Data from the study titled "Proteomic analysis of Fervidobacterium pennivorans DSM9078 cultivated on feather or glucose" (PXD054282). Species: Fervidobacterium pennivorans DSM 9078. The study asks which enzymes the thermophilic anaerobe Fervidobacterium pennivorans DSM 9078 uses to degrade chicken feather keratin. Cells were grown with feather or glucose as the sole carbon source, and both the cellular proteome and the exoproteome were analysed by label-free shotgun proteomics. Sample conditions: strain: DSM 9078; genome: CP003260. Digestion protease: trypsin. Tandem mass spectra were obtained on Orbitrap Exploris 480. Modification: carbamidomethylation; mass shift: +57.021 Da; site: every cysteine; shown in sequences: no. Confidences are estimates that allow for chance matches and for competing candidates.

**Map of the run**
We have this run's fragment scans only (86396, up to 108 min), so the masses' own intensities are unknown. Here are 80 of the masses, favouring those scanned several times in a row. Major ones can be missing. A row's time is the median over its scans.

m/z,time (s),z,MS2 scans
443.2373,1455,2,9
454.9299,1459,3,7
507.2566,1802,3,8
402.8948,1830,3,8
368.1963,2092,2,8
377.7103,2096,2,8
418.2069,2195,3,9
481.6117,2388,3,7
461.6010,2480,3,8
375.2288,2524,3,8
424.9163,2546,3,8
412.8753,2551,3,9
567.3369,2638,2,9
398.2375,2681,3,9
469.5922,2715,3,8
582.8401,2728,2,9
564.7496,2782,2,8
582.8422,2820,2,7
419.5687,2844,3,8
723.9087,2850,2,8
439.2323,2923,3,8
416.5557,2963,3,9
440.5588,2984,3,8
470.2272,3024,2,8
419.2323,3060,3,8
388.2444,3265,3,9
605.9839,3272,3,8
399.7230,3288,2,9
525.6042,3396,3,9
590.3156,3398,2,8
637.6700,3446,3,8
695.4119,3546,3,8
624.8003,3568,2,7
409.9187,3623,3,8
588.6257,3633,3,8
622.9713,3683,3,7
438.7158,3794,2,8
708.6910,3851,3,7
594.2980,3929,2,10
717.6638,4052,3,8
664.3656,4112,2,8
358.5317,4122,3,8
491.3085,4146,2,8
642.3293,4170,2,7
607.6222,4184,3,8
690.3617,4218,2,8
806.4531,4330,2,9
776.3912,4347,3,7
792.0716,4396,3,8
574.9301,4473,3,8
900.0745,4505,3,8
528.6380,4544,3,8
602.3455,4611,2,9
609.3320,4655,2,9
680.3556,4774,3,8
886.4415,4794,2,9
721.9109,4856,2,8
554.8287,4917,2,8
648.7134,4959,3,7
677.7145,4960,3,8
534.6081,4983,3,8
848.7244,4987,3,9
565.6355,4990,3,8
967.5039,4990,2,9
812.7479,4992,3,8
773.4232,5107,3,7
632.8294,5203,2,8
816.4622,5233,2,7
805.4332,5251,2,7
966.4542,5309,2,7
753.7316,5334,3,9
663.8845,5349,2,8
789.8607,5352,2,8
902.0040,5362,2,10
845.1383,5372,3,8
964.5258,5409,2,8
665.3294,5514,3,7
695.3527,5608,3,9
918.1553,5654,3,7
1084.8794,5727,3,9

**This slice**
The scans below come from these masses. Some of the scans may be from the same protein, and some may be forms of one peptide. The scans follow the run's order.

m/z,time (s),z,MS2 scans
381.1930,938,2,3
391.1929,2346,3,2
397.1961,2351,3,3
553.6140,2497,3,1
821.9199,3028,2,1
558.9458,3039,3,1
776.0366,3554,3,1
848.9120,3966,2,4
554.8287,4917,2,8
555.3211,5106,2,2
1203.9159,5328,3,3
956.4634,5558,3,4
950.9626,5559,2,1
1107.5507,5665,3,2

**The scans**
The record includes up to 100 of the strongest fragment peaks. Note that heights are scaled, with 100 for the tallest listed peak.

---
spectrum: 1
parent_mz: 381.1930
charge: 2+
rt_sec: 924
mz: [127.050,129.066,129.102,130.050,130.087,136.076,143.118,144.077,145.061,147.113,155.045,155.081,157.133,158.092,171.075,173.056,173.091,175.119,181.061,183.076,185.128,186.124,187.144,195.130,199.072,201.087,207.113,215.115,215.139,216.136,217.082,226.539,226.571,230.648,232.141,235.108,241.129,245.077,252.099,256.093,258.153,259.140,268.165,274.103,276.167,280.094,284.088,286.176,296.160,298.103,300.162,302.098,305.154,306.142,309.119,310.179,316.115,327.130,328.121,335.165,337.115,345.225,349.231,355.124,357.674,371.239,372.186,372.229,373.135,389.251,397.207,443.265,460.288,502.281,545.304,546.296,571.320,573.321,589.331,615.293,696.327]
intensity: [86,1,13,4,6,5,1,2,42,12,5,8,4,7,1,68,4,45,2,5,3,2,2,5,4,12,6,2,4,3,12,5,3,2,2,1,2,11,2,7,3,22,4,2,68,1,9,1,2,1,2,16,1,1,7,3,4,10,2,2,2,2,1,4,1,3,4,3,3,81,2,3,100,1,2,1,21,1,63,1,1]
Ranking:
1. GDEAITR, 99%
Fragment ions: 145.061 is a2 | 155.045 is b2-H2O | 157.133 is int. AI-CO | 158.092 is y1-NH3 | 173.056 is b2 | 173.091 is int. EA-CO | 175.119 is y1 | 183.076 is int. EA-H2O | 185.128 is int. AI | 187.144 is int. IT-CO | 201.087 is int. EA | 215.139 is int. IT | 217.082 is int. DE-CO | 230.648 is y4++ | 245.077 is int. DE | 258.153 is y2-H2O | 259.140 is y2-NH3 | 268.165 is int. AIT-H2O | 274.103 is a3 | 276.167 is y2 | 284.088 is b3-H2O | 286.176 is int. AIT | 298.103 is int. DEA-H2O | 302.098 is b3 | 316.115 is int. DEA | 355.124 is b4-H2O | 371.239 is y3-H2O | 372.186 is parent-H2O++ | 373.135 is b4 | 389.251 is y3 | 443.265 is y4-NH3 | 460.288 is y4 | 571.320 is y5-H2O | 589.331 is y5

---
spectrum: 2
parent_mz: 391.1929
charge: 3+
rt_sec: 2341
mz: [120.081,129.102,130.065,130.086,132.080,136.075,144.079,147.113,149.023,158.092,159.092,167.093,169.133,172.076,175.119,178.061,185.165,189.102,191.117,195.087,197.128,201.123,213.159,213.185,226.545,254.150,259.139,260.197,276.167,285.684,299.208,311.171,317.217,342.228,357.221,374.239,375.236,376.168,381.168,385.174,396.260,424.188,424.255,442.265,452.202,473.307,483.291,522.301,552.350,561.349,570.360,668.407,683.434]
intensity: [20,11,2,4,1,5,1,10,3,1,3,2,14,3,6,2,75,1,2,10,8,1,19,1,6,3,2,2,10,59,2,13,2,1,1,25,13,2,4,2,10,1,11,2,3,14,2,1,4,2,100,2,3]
Ranking:
1. GHWAES(-h2o)FVTR, 40%
2. GHWAE(-h2o)SFVTR, 35%
Fragment ions (best match): 120.081 is imm(F) | 158.092 is y1-NH3 | 159.092 is imm(W) | 167.093 is a2 | 175.119 is y1 | 195.087 is b2 | 259.139 is y2-NH3 | 276.167 is y2 | 357.221 is y3-H2O | 375.236 is y3 | 381.168 is b3 | 452.202 is b4 | 522.301 is y4

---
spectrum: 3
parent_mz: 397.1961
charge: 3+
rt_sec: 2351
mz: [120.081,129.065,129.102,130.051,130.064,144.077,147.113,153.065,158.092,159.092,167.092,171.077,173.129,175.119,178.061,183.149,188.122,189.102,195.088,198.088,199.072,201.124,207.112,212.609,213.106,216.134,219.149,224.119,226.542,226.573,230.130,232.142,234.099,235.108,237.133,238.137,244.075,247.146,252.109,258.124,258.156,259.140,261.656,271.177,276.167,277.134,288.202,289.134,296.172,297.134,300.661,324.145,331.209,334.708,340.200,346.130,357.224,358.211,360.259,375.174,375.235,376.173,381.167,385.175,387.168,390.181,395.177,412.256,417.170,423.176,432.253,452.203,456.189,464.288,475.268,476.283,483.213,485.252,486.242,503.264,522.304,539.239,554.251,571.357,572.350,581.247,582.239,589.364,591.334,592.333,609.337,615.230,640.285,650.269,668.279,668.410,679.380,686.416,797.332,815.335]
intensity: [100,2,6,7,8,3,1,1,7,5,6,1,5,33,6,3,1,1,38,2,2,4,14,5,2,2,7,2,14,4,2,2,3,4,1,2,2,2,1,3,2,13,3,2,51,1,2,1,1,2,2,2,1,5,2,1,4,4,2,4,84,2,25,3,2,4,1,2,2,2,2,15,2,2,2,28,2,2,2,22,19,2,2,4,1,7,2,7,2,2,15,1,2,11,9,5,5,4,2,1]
Ranking:
1. GHWAESFVTR, 99%
Fragment ions: 120.081 is imm(F) | 158.092 is y1-NH3 | 159.092 is imm(W) | 167.092 is a2 | 173.129 is int. VT-CO | 175.119 is y1 | 188.122 is y3++ | 195.088 is b2 | 201.124 is int. VT | 207.112 is int. SF-CO | 219.149 is int. FV-CO | 230.130 is int. WA-CO | 235.108 is int. SF | 247.146 is int. FV | 258.124 is int. WA | 258.156 is y2-H2O | 259.140 is y2-NH3 | 261.656 is y4++ | 276.167 is y2 | 324.145 is int. HW | 357.224 is y3-H2O | 358.211 is y3-NH3 | 375.235 is y3 | 381.167 is b3 | 387.168 is int. WAE | 452.203 is b4 | 522.304 is y4 | 581.247 is b5 | 609.337 is y5 | 640.285 is a6 | 650.269 is b6-H2O | 668.279 is b6 | 797.332 is b7-H2O
Probable second peptide in the scan: KCTLPLTSIR, 3+, precursor 396.90. Ions: 288.202 is y2 | 289.134 is b2 | 390.181 is b3 | 476.283 is y4 | 503.264 is b4 | 589.364 is y5 | 686.416 is y6

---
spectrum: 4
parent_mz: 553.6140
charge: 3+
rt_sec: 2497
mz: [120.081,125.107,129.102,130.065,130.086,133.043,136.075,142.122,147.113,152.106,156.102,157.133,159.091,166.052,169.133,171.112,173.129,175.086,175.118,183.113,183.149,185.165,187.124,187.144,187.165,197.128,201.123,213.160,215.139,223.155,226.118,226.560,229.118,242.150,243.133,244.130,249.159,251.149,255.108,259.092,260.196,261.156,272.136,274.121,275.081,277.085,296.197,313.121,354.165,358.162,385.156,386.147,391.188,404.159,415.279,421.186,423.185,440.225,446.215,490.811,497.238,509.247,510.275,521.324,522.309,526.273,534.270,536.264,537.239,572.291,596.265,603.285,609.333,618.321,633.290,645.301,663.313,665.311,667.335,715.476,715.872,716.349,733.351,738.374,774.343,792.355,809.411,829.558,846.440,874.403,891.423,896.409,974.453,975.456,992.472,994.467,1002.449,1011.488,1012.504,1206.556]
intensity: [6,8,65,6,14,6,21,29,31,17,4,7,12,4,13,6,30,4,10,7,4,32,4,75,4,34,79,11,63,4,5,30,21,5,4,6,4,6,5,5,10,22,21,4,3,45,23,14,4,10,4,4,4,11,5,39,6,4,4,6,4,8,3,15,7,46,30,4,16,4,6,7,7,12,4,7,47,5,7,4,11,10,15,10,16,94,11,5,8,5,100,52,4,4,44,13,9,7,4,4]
Ranking:
1. DIPKGHW(ox)AESFVTR, 40%
Fragment ions: 120.081 is imm(F) | 159.091 is imm(W) | 175.118 is y1 | 201.123 is a2 | 229.118 is b2 | 497.238 is y8-H2O++ | 522.309 is y4 | 603.285 is y10++ | 609.333 is y5 | 667.335 is y11++ | 738.374 is y6 | 809.411 is y7 | 994.467 is y8-NH3 | 1011.488 is y8

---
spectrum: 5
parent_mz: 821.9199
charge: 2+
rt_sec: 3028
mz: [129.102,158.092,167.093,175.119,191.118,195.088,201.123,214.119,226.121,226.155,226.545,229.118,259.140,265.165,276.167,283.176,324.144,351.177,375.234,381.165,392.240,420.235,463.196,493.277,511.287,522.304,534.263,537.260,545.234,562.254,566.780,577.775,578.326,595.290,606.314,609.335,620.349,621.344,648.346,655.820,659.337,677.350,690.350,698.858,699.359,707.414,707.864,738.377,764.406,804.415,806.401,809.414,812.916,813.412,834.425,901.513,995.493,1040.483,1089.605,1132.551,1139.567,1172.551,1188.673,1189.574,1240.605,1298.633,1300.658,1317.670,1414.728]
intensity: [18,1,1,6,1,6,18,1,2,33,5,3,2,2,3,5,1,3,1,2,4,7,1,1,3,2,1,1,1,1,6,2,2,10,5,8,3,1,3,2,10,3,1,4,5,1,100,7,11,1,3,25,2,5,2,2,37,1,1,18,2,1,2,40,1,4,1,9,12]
Compared with scan 3, the neutral mass is about 453.26 Da heavier. Shared peaks include that scan's y1, y2, y3, y4 and y5. Moved by the same mass: that scan's b2 to 648.346 (b6 here), b3 to 834.425 (b7 here).
Ranking:
1. DIPKGHWAESFVTR, 99%
Fragment ions: 158.092 is y1-NH3 | 167.093 is int. GH-CO | 175.119 is y1 | 195.088 is int. GH | 201.123 is a2 | 226.155 is int. PK | 229.118 is b2 | 259.140 is y2-NH3 | 276.167 is y2 | 283.176 is int. PKG | 324.144 is int. HW | 375.234 is y3 | 381.165 is int. GHW | 420.235 is int. PKGH | 493.277 is b5-H2O | 511.287 is b5 | 522.304 is y4 | 566.780 is y9++ | 595.290 is y10++ | 606.314 is int. PKGHW | 609.335 is y5 | 620.349 is a6 | 648.346 is b6 | 659.337 is y11++ | 677.350 is int. PKGHWA | 698.858 is y12-H2O++ | 699.359 is y12-H2O++ isotope | 707.864 is y12++ | 738.377 is y6 | 764.406 is y13++ | 809.414 is y7 | 812.916 is parent-H2O++ | 813.412 is parent-NH3++ | 834.425 is b7 | 995.493 is y8 | 1132.551 is y9 | 1172.551 is y10-NH3 | 1189.574 is y10 | 1317.670 is y11 | 1414.728 is y12

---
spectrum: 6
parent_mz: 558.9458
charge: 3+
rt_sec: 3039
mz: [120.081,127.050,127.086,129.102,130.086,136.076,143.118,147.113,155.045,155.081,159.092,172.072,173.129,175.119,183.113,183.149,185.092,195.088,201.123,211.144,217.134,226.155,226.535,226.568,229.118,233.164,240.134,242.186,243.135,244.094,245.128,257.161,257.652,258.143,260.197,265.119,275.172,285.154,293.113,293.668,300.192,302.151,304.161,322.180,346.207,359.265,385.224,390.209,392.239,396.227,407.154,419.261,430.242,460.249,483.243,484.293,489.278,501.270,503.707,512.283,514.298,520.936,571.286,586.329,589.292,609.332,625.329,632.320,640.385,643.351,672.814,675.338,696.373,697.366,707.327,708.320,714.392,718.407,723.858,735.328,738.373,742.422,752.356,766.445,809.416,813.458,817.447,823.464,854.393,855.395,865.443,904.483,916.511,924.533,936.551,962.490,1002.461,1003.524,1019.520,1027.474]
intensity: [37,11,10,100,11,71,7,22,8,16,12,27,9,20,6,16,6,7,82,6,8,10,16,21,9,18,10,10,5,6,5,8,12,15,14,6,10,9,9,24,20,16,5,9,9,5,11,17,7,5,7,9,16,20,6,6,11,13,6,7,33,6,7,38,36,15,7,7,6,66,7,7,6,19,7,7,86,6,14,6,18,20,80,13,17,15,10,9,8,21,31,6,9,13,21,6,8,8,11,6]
Ranking:
1. DIPKGHW(diox)AESFVTR, 40%
Fragment ions: 120.081 is imm(F) | 159.092 is imm(W) | 175.119 is y1 | 201.123 is a2 | 229.118 is b2 | 609.332 is y5 | 675.338 is y11++ | 723.858 is y12++ | 738.373 is y6 | 809.416 is y7 | 1027.474 is y8

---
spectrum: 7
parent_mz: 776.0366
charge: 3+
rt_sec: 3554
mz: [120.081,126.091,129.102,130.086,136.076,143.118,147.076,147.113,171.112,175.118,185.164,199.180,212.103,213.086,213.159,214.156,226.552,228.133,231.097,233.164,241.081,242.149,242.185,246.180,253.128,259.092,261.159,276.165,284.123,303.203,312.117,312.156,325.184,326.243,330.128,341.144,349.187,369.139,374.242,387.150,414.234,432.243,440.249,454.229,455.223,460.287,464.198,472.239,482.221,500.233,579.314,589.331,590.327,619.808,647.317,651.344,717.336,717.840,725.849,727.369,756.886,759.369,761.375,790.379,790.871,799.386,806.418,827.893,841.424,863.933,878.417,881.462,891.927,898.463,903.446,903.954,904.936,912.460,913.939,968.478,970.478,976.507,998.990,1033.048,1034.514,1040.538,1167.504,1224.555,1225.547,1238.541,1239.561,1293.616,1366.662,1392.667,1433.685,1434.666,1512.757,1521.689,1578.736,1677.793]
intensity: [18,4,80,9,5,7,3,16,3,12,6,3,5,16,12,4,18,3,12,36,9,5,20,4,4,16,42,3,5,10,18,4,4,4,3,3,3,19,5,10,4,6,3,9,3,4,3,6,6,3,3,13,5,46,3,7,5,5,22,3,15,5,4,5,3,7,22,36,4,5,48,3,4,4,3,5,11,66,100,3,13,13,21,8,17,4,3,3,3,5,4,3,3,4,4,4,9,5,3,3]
Compared with scan 1, the neutral mass is about 1564.72 Da heavier. The peaks in common include scan 1's y1, y2, y4 and y5.
Ranking:
1. EEAGIATGFPDGTYRGDEAITR, 99%
Fragment ions: 120.081 is imm(F) | 136.076 is imm(Y) | 143.118 is int. GI-CO | 171.112 is int. GI | 175.118 is y1 | 213.086 is int. PD | 231.097 is a2 | 241.081 is b2-H2O | 242.149 is int. AGI | 259.092 is b2 | 276.165 is y2 | 312.117 is b3-H2O | 330.128 is b3 | 369.139 is b4-H2O | 387.150 is b4 | 460.287 is y4 | 472.239 is a5 | 482.221 is b5-H2O | 500.233 is b5 | 589.331 is y5 | 619.808 is y11++ | 717.336 is y13-NH3++ | 717.840 is y13-NH3++ isotope | 725.849 is y13++ | 761.375 is y7 | 790.379 is y14-H2O++ | 790.871 is y14-NH3++ | 799.386 is y14++ | 827.893 is y15++ | 878.417 is y16++ | 904.936 is y17-H2O++ | 913.939 is y17++ | 970.478 is y18++ | 998.990 is y19++ | 1034.514 is y20++

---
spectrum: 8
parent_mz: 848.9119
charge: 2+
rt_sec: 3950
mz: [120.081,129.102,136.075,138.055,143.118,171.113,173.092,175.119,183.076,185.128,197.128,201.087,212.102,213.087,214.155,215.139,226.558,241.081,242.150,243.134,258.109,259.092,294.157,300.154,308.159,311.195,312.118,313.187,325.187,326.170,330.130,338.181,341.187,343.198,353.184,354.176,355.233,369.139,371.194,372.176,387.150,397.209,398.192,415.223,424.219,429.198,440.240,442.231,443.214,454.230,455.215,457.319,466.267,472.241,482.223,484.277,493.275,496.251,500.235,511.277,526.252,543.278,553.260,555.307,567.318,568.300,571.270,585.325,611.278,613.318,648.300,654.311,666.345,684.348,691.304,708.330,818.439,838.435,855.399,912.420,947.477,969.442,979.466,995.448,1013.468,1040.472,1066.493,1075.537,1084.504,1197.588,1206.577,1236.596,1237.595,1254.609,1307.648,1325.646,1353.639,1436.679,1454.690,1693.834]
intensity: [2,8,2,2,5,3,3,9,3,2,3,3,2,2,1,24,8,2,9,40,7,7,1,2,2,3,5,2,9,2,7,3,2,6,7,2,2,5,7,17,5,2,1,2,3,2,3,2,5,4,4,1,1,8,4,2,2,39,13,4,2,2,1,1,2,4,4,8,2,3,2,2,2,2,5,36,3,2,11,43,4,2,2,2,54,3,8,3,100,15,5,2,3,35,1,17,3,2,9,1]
Ranking:
1. LEEAGIATGFPDGTYR, 99%
Fragment ions: 120.081 is imm(F) | 136.075 is imm(Y) | 143.118 is int. GI-CO | 171.113 is int. GI | 173.092 is int. AT | 175.119 is y1 | 183.076 is int. EA-H2O | 185.128 is int. IA | 201.087 is int. EA | 213.087 is int. PD | 215.139 is a2 | 241.081 is int. EE-H2O | 242.150 is int. AGI | 243.134 is b2 | 258.109 is int. EAG | 259.092 is int. EE | 312.118 is int. EEA-H2O | 313.187 is int. AGIA | 330.130 is int. EEA | 338.181 is y2 | 343.198 is int. GIAT | 371.194 is int. EAGI | 372.176 is b3 | 387.150 is int. EEAG | 443.214 is b4 | 472.241 is a5 | 482.223 is b5-H2O | 496.251 is y4 | 500.235 is b5 | 585.325 is a6 | 611.278 is y5 | 613.318 is b6 | 666.345 is b7-H2O | 691.304 is y6-NH3 | 708.330 is y6 | 855.399 is y7 | 912.420 is y8 | 995.448 is y9-H2O | 1013.468 is y9 | 1066.493 is y10-H2O | 1084.504 is y10 | 1197.588 is y11 | 1236.596 is y12-H2O | 1237.595 is y12-H2O isotope | 1254.609 is y12 | 1307.648 is y13-H2O | 1325.646 is y13 | 1436.679 is y14-H2O | 1454.690 is y14

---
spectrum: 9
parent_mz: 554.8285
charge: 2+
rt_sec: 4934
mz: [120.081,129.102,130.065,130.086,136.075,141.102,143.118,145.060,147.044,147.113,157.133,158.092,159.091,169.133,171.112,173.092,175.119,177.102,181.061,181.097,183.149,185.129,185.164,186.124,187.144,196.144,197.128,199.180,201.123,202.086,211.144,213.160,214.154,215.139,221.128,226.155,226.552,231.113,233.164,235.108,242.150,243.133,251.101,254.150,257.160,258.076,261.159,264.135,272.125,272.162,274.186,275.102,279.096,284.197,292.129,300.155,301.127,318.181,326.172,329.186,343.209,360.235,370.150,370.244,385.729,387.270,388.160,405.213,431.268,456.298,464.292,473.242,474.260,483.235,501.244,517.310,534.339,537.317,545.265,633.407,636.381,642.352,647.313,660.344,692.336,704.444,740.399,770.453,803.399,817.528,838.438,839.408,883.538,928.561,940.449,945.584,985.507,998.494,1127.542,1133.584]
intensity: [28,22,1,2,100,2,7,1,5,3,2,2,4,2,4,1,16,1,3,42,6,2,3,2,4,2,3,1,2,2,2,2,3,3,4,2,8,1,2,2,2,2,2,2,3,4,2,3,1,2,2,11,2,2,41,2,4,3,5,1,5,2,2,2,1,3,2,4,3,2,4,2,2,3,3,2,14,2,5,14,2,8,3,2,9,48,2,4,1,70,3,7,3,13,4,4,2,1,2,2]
Ranking:
1. YQIAVFLVR, 99%
Fragment ions: 120.081 is imm(F) | 136.075 is imm(Y) | 143.118 is int. AV-CO | 157.133 is int. IA-CO | 158.092 is y1-NH3 | 171.112 is int. AV | 175.119 is y1 | 185.129 is int. IA | 185.164 is int. LV-CO | 213.160 is int. LV | 214.154 is int. QI-CO | 233.164 is int. FL-CO | 242.150 is int. QI | 257.160 is y2-NH3 | 261.159 is int. FL | 264.135 is a2 | 274.186 is y2 | 275.102 is b2-NH3 | 284.197 is int. IAV | 292.129 is b2 | 318.181 is int. AVF | 370.244 is y3-NH3 | 387.270 is y3 | 405.213 is b3 | 431.268 is int. IAVF | 517.310 is y4-NH3 | 534.339 is y4 | 633.407 is y5 | 704.444 is y6 | 817.528 is y7 | 928.561 is y8-NH3 | 945.584 is y8

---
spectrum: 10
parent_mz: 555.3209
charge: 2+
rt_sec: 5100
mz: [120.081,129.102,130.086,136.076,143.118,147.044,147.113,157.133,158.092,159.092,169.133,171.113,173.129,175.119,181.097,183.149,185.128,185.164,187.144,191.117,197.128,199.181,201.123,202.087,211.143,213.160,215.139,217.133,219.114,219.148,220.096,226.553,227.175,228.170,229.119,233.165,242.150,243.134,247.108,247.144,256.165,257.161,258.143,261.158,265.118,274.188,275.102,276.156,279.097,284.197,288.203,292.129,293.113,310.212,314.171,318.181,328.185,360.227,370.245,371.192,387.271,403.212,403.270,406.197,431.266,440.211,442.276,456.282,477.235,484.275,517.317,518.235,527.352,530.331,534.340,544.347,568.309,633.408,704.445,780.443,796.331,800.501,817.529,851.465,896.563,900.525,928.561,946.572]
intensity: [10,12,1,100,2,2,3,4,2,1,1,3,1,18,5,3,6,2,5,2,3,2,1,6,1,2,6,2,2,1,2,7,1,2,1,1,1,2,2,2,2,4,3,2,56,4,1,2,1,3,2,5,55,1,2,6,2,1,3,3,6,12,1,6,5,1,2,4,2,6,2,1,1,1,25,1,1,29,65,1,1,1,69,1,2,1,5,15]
Compared with scan 9, this peptide measures about 0.98 Da heavier. Shared peaks include scan 9's y1, y2, y3, y4, y5, y6 and y7. Shifted by that mass: that scan's b2 to 293.113, b3 to 406.197, y8 to 946.572.
Ranking:
1. YQ(deam)IAVFLVR, 99%
Fragment ions: 120.081 is imm(F) | 136.076 is imm(Y) | 143.118 is int. AV-CO | 157.133 is int. IA-CO | 158.092 is y1-NH3 | 171.113 is int. AV | 175.119 is y1 | 185.128 is int. IA | 185.164 is int. LV-CO | 213.160 is int. LV | 215.139 is int. Q(deam)I-CO | 219.148 is int. VF-CO | 233.165 is int. FL-CO | 243.134 is int. Q(deam)I | 247.144 is int. VF | 257.161 is y2-NH3 | 261.158 is int. FL | 265.118 is a2 | 274.188 is y2 | 275.102 is b2-H2O | 284.197 is int. IAV | 293.113 is b2 | 314.171 is int. Q(deam)IA | 318.181 is int. AVF | 360.227 is int. VFL | 370.245 is y3-NH3 | 387.271 is y3 | 406.197 is b3 | 431.266 is int. IAVF | 477.235 is b4 | 517.317 is y4-NH3 | 534.340 is y4 | 633.408 is y5 | 704.445 is y6 | 800.501 is y7-NH3 | 817.529 is y7 | 946.572 is y8

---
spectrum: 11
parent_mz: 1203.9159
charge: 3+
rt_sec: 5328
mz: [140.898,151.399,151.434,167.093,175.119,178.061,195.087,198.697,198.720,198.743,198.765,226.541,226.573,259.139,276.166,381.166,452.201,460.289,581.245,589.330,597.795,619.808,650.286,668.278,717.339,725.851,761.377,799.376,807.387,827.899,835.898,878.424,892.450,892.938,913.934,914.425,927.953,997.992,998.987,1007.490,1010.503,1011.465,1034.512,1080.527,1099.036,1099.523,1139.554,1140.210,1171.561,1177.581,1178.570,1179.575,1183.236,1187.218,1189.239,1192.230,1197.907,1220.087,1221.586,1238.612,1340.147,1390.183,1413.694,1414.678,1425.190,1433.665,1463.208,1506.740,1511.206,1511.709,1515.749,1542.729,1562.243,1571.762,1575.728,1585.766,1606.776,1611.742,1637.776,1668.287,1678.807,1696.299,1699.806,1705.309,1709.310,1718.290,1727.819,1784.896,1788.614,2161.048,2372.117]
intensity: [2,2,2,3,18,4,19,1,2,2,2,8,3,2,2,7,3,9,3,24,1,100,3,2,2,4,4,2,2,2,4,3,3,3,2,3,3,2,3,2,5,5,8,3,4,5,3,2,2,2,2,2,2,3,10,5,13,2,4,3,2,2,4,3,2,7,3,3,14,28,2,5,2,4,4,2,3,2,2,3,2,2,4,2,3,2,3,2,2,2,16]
Against scan 7, this peptide measures about 1283.64 Da heavier. Shared peaks include that scan's y11++, y13++, y14++, y15++, y16++, y17++, y19++ and y20++. Moved by the same mass: scan 7's b2 to 1542.729 (b13 here).
Ranking:
1. GHWAESFVTRLEEAGIATGFPDGTYRGDEAITR, 99%
Fragment ions: 167.093 is a2 | 175.119 is y1 | 195.087 is b2 | 259.139 is y2-NH3 | 276.166 is y2 | 381.166 is b3 | 452.201 is b4 | 460.289 is y4 | 581.245 is b5 | 589.330 is y5 | 619.808 is y11++ | 668.278 is b6 | 717.339 is y13-NH3++ | 725.851 is y13++ | 761.377 is y7 | 799.376 is y14++ | 807.387 is b14++ | 827.899 is y15++ | 835.898 is b15++ | 878.424 is y16++ | 913.934 is y17++ | 927.953 is b17++ | 997.992 is b19-H2O++ | 998.987 is y19++ | 1034.512 is y20++ | 1099.036 is y21++ | 1171.561 is b10 | 1197.907 is parent-H2O+++ | 1220.087 is y23++ | 1221.586 is y11-NH3 | 1238.612 is y11 | 1340.147 is y25-NH3++ | 1413.694 is b12 | 1425.190 is b26++ | 1433.665 is y13-NH3 | 1463.208 is y27-NH3++ | 1506.740 is y28-NH3++ | 1511.206 is b28++ | 1511.709 is b28++ isotope | 1542.729 is b13 | 1575.728 is b29++ | 1606.776 is y30-NH3++ | 1699.806 is y31-NH3++ | 1709.310 is b32-H2O++ | 2372.117 is b22

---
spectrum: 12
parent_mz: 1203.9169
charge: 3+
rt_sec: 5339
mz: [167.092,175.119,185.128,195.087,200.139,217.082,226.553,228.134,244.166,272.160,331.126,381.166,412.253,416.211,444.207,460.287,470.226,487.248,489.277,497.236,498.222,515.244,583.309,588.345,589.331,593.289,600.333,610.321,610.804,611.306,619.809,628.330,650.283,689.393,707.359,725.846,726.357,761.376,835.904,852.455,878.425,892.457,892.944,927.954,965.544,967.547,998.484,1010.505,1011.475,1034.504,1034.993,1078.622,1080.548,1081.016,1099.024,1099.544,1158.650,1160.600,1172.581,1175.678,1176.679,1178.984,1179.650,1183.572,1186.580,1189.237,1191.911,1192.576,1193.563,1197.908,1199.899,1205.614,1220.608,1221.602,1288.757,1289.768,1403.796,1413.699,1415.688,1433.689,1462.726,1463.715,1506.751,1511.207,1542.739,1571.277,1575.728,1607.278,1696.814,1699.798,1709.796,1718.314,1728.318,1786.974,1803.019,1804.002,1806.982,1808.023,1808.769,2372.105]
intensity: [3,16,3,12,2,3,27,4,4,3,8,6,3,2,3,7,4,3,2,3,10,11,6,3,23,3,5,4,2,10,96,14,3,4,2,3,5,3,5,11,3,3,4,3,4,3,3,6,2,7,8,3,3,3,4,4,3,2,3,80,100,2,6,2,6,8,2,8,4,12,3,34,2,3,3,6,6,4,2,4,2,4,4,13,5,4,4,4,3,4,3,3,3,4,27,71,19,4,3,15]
Same precursor as scan 11 and at about the same time. Recurring here: that scan's y4, y5, y7, y11++, y13++, y16++, y20++ and y21++.
Ranking:
1. GHWAESFVTRLEEAGIATGFPDGTYRGDEAITR, 90%
Fragment ions: 167.092 is a2 | 175.119 is y1 | 195.087 is b2 | 381.166 is b3 | 460.287 is y4 | 589.331 is y5 | 610.804 is y11-H2O++ | 611.306 is y11-NH3++ | 619.809 is y11++ | 707.359 is b12++ | 725.846 is y13++ | 761.376 is y7 | 835.904 is b15++ | 878.425 is y16++ | 892.457 is b16++ | 927.954 is b17++ | 998.484 is b19-NH3++ | 1034.504 is y20++ | 1080.548 is y9 | 1099.024 is y21++ | 1186.580 is b22++ | 1197.908 is parent-H2O+++ | 1220.608 is y11-H2O | 1221.602 is y11-NH3 | 1413.699 is b12 | 1433.689 is y13-NH3 | 1462.726 is y27-H2O++ | 1506.751 is y28-NH3++ | 1511.207 is b28++ | 1542.739 is b13 | 1571.277 is y29-NH3++ | 1575.728 is b29++ | 1699.798 is y31-NH3++ | 1709.796 is b32-NH3++ | 1718.314 is b32++ | 2372.105 is b22

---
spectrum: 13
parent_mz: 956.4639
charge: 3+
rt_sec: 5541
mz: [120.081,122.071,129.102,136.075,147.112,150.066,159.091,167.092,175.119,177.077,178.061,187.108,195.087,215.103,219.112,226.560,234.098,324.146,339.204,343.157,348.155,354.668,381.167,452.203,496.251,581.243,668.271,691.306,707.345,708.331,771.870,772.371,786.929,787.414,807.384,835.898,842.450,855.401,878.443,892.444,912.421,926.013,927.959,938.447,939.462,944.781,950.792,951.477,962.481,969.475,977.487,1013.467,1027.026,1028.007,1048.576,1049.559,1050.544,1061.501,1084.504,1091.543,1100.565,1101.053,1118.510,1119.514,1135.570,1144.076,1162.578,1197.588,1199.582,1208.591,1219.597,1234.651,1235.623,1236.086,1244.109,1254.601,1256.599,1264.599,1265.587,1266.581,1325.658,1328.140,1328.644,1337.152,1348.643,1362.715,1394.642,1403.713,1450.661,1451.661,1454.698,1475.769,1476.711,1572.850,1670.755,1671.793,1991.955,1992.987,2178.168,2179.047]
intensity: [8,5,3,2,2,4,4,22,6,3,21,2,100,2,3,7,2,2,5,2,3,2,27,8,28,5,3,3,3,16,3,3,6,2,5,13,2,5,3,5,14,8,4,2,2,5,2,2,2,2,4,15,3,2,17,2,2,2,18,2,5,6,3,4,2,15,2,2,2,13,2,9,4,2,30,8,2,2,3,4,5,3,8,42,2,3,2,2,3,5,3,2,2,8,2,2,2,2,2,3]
Against scan 11, this peptide measures about 742.36 Da lighter. Shared peaks include scan 11's b3, b4, b5, b6, b14++, b15++, b17++ and y1. Moved by the same mass, divided by the ion's charge: scan 11's y11 to 496.251 (y4 here), y13++ to 354.668 (y6++ here).
Ranking:
1. GHWAESFVTRLEEAGIATGFPDGTYR, 99%
Fragment ions: 120.081 is imm(F) | 136.075 is imm(Y) | 159.091 is imm(W) | 167.092 is a2 | 175.119 is y1 | 177.077 is b2-H2O | 195.087 is b2 | 324.146 is int. HW | 354.668 is y6++ | 381.167 is b3 | 452.203 is b4 | 496.251 is y4 | 581.243 is b5 | 668.271 is b6 | 691.306 is y6-NH3 | 707.345 is b12++ | 708.331 is y6 | 771.870 is b13++ | 772.371 is b13++ isotope | 807.384 is b14++ | 835.898 is b15++ | 855.401 is y7 | 892.444 is b16++ | 912.421 is y8 | 927.959 is b17++ | 950.792 is parent-NH3+++ | 969.475 is b18-H2O++ | 977.487 is y18++ | 1013.467 is y9 | 1027.026 is y19++ | 1084.504 is y10 | 1091.543 is y20-H2O++ | 1144.076 is y21++ | 1197.588 is y11 | 1199.582 is y22-H2O++ | 1208.591 is y22++ | 1244.109 is y23++ | 1254.601 is y12 | 1256.599 is b24-H2O++ | 1325.658 is y13 | 1328.140 is y24-H2O++ | 1328.644 is y24-NH3++ | 1337.152 is y24++ | 1454.698 is y14

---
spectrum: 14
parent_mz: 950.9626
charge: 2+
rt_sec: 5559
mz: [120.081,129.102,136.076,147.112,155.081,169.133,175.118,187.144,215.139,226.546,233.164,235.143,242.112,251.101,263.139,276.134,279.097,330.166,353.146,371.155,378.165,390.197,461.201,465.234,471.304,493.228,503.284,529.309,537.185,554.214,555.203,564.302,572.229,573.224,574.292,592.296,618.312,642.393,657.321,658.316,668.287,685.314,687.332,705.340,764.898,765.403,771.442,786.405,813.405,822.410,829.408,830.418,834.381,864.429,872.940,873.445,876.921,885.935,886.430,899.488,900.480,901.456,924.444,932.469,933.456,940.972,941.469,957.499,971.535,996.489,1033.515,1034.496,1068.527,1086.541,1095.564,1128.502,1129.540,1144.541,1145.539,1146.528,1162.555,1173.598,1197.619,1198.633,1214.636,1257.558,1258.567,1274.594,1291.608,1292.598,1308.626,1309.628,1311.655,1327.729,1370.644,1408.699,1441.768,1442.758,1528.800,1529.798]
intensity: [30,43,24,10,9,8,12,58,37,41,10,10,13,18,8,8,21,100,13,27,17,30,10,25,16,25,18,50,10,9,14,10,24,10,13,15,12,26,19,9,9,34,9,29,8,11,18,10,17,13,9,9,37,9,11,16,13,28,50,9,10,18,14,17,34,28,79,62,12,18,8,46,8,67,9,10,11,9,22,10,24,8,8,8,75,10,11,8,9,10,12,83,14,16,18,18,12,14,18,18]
Ranking:
1. TLDYVFQTVESN(deam)INEK, 99%
Fragment ions: 120.081 is imm(F) | 129.102 is y1-H2O | 136.076 is imm(Y) | 147.112 is y1 | 187.144 is a2 | 215.139 is b2 | 330.166 is b3 | 378.165 is int. DYV | 390.197 is y3 | 465.234 is a4 | 493.228 is b4 | 503.284 is y4 | 564.302 is a5 | 574.292 is b5-H2O | 592.296 is b5 | 618.312 is y5 | 687.332 is y6-H2O | 705.340 is y6 | 834.381 is y7 | 933.456 is y8 | 1034.496 is y9 | 1144.541 is y10-H2O | 1145.539 is y10-NH3 | 1162.555 is y10 | 1291.608 is y11-H2O | 1292.598 is y11-NH3 | 1309.628 is y11 | 1408.699 is y12

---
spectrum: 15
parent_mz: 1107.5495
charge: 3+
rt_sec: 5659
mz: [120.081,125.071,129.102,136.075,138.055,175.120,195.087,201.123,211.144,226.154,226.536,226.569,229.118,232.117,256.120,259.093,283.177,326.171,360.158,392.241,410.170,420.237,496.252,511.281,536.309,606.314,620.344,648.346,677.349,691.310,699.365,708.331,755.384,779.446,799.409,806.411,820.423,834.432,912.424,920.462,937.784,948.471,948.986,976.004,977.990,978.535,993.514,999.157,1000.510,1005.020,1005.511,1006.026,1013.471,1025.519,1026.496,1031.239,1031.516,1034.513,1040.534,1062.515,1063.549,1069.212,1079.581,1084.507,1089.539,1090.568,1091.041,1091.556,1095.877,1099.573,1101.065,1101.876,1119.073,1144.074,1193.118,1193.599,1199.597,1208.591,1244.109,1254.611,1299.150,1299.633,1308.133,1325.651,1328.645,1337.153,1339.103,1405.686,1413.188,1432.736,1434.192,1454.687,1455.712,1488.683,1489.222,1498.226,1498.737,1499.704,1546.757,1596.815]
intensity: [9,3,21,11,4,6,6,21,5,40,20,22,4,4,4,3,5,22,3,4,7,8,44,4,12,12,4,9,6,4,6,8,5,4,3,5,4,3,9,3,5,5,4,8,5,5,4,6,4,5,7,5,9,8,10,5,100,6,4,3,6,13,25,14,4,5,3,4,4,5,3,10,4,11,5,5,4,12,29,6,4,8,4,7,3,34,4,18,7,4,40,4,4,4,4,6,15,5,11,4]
Relative to scan 13, this peptide measures about 453.26 Da heavier. Recurring here: that scan's y10, y12, y13, y14, y21++, y22++, y23++ and y24++. Shifted by that mass, divided by the ion's charge: that scan's b2 to 648.346 (b6 here), b3 to 834.432 (b7 here), b5 to 1034.513 (b9 here), b15++ to 1062.515 (b19++ here), b16++ to 1119.073 (b20++ here).
Ranking:
1. DIPKGHWAESFVTRLEEAGIATGFPDGTYR, 99%
Fragment ions: 120.081 is imm(F) | 136.075 is imm(Y) | 175.120 is y1 | 195.087 is int. GH | 201.123 is a2 | 211.144 is int. IP | 226.154 is int. PK | 229.118 is b2 | 259.093 is int. EE | 283.177 is int. PKG | 326.171 is b3 | 360.158 is int. FPD | 420.237 is int. PKGH | 496.252 is y4 | 511.281 is b5 | 606.314 is int. PKGHW | 648.346 is b6 | 677.349 is int. PKGHWA | 691.310 is y6-NH3 | 708.331 is y6 | 834.432 is b7 | 912.424 is y8 | 999.157 is y27+++ | 1013.471 is y9 | 1025.519 is b18-NH3++ | 1031.516 is y28+++ | 1034.513 is b9 | 1062.515 is b19++ | 1069.212 is y29+++ | 1084.507 is y10 | 1091.556 is y20-H2O++ | 1101.876 is parent-NH3+++ | 1119.073 is b20++ | 1144.074 is y21++ | 1199.597 is y22-H2O++ | 1208.591 is y22++ | 1244.109 is y23++ | 1254.611 is y12 | 1325.651 is y13 | 1328.645 is y24-NH3++ | 1337.153 is y24++ | 1405.686 is y25++ | 1413.188 is b26++ | 1434.192 is y26++ | 1454.687 is y14 | 1489.222 is y27-H2O++ | 1498.226 is y27++ | 1498.737 is y27++ isotope | 1546.757 is y28++

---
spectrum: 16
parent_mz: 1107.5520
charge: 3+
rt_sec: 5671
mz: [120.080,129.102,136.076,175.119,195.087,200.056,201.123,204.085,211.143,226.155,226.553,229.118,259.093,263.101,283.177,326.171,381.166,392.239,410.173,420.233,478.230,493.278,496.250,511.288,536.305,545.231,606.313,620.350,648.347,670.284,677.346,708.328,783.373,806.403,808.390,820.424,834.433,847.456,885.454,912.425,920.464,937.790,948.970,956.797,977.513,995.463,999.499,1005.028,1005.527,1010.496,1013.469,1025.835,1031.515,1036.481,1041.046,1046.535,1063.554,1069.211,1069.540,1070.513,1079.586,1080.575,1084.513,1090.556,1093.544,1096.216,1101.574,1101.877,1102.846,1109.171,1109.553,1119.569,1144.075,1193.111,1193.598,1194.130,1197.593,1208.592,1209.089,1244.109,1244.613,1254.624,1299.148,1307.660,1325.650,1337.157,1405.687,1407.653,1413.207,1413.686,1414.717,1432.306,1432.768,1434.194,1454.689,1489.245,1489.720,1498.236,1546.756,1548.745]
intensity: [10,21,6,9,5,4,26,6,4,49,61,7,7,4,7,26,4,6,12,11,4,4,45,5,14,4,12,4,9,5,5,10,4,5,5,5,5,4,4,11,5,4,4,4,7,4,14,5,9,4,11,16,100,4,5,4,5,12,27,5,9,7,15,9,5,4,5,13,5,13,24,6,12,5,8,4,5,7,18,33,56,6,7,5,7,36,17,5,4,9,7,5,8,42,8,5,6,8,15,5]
Same precursor as scan 15 and at about the same time. Recurring here: scan 15's y23++, y24++, y25++, y26++, y27++, y28++, y28+++ and y29+++.
Ranking:
1. DIPKGHWAESFVTRLEEAGIATGFPDGTYR, 99%
Fragment ions: 120.080 is imm(F) | 136.076 is imm(Y) | 175.119 is y1 | 201.123 is a2 | 229.118 is b2 | 283.177 is int. PKG | 326.171 is b3 | 381.166 is int. GHW | 420.233 is int. PKGH | 493.278 is b5-H2O | 496.250 is y4 | 511.288 is b5 | 606.313 is int. PKGHW | 620.350 is a6 | 648.347 is b6 | 708.328 is y6 | 783.373 is y15-H2O++ | 834.433 is b7 | 912.425 is y8 | 995.463 is y9-H2O | 1013.469 is y9 | 1031.515 is y28+++ | 1069.211 is y29+++ | 1069.540 is y29+++ isotope | 1084.513 is y10 | 1101.877 is parent-NH3+++ | 1144.075 is y21++ | 1197.593 is y11 | 1208.592 is y22++ | 1209.089 is y22++ isotope | 1244.109 is y23++ | 1244.613 is y23++ isotope | 1254.624 is y12 | 1307.660 is y13-H2O | 1325.650 is y13 | 1337.157 is y24++ | 1405.687 is y25++ | 1413.207 is b26++ | 1434.194 is y26++ | 1454.689 is y14 | 1489.245 is y27-H2O++ | 1489.720 is y27-NH3++ | 1498.236 is y27++ | 1546.756 is y28++

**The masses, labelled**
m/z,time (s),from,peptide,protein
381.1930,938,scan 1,GDEAITR,S-layer protein (H9UEM9)
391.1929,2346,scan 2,GHWAES(-h2o)FVTR (only a guess),"S-layer protein (H9UEM9), if the peptide is right"
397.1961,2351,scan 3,GHWAESFVTR,S-layer protein (H9UEM9)
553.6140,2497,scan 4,DIPKGHW(ox)AESFVTR (only a guess),"S-layer protein (H9UEM9), if the peptide is right"
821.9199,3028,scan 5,DIPKGHWAESFVTR,S-layer protein (H9UEM9)
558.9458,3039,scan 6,DIPKGHW(diox)AESFVTR (only a guess),"S-layer protein (H9UEM9), if the peptide is right"
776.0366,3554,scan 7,EEAGIATGFPDGTYRGDEAITR,S-layer protein (H9UEM9)
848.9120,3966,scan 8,LEEAGIATGFPDGTYR,S-layer protein (H9UEM9)
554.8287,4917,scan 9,YQIAVFLVR,S-layer protein (H9UEM9)
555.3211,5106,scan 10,YQ(deam)IAVFLVR,S-layer protein (H9UEM9)
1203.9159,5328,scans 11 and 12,GHWAESFVTRLEEAGIATGFPDGTYRGDEAITR,S-layer protein (H9UEM9)
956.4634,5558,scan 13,GHWAESFVTRLEEAGIATGFPDGTYR,S-layer protein (H9UEM9)
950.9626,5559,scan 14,TLDYVFQTVESN(deam)INEK,S-layer protein (H9UEM9)
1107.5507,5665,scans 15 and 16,DIPKGHWAESFVTRLEEAGIATGFPDGTYR,S-layer protein (H9UEM9)

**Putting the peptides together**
- Scans 1, 3, 5, 7, 8, 9, 10, 11, 12, 13, 14, 15 and 16: 10 peptides of S-layer protein (Ferpe_1923, H9UEM9). These scans cover residues 23-84 of its 429 residues. Scans 2, 4 and 6 may belong here too.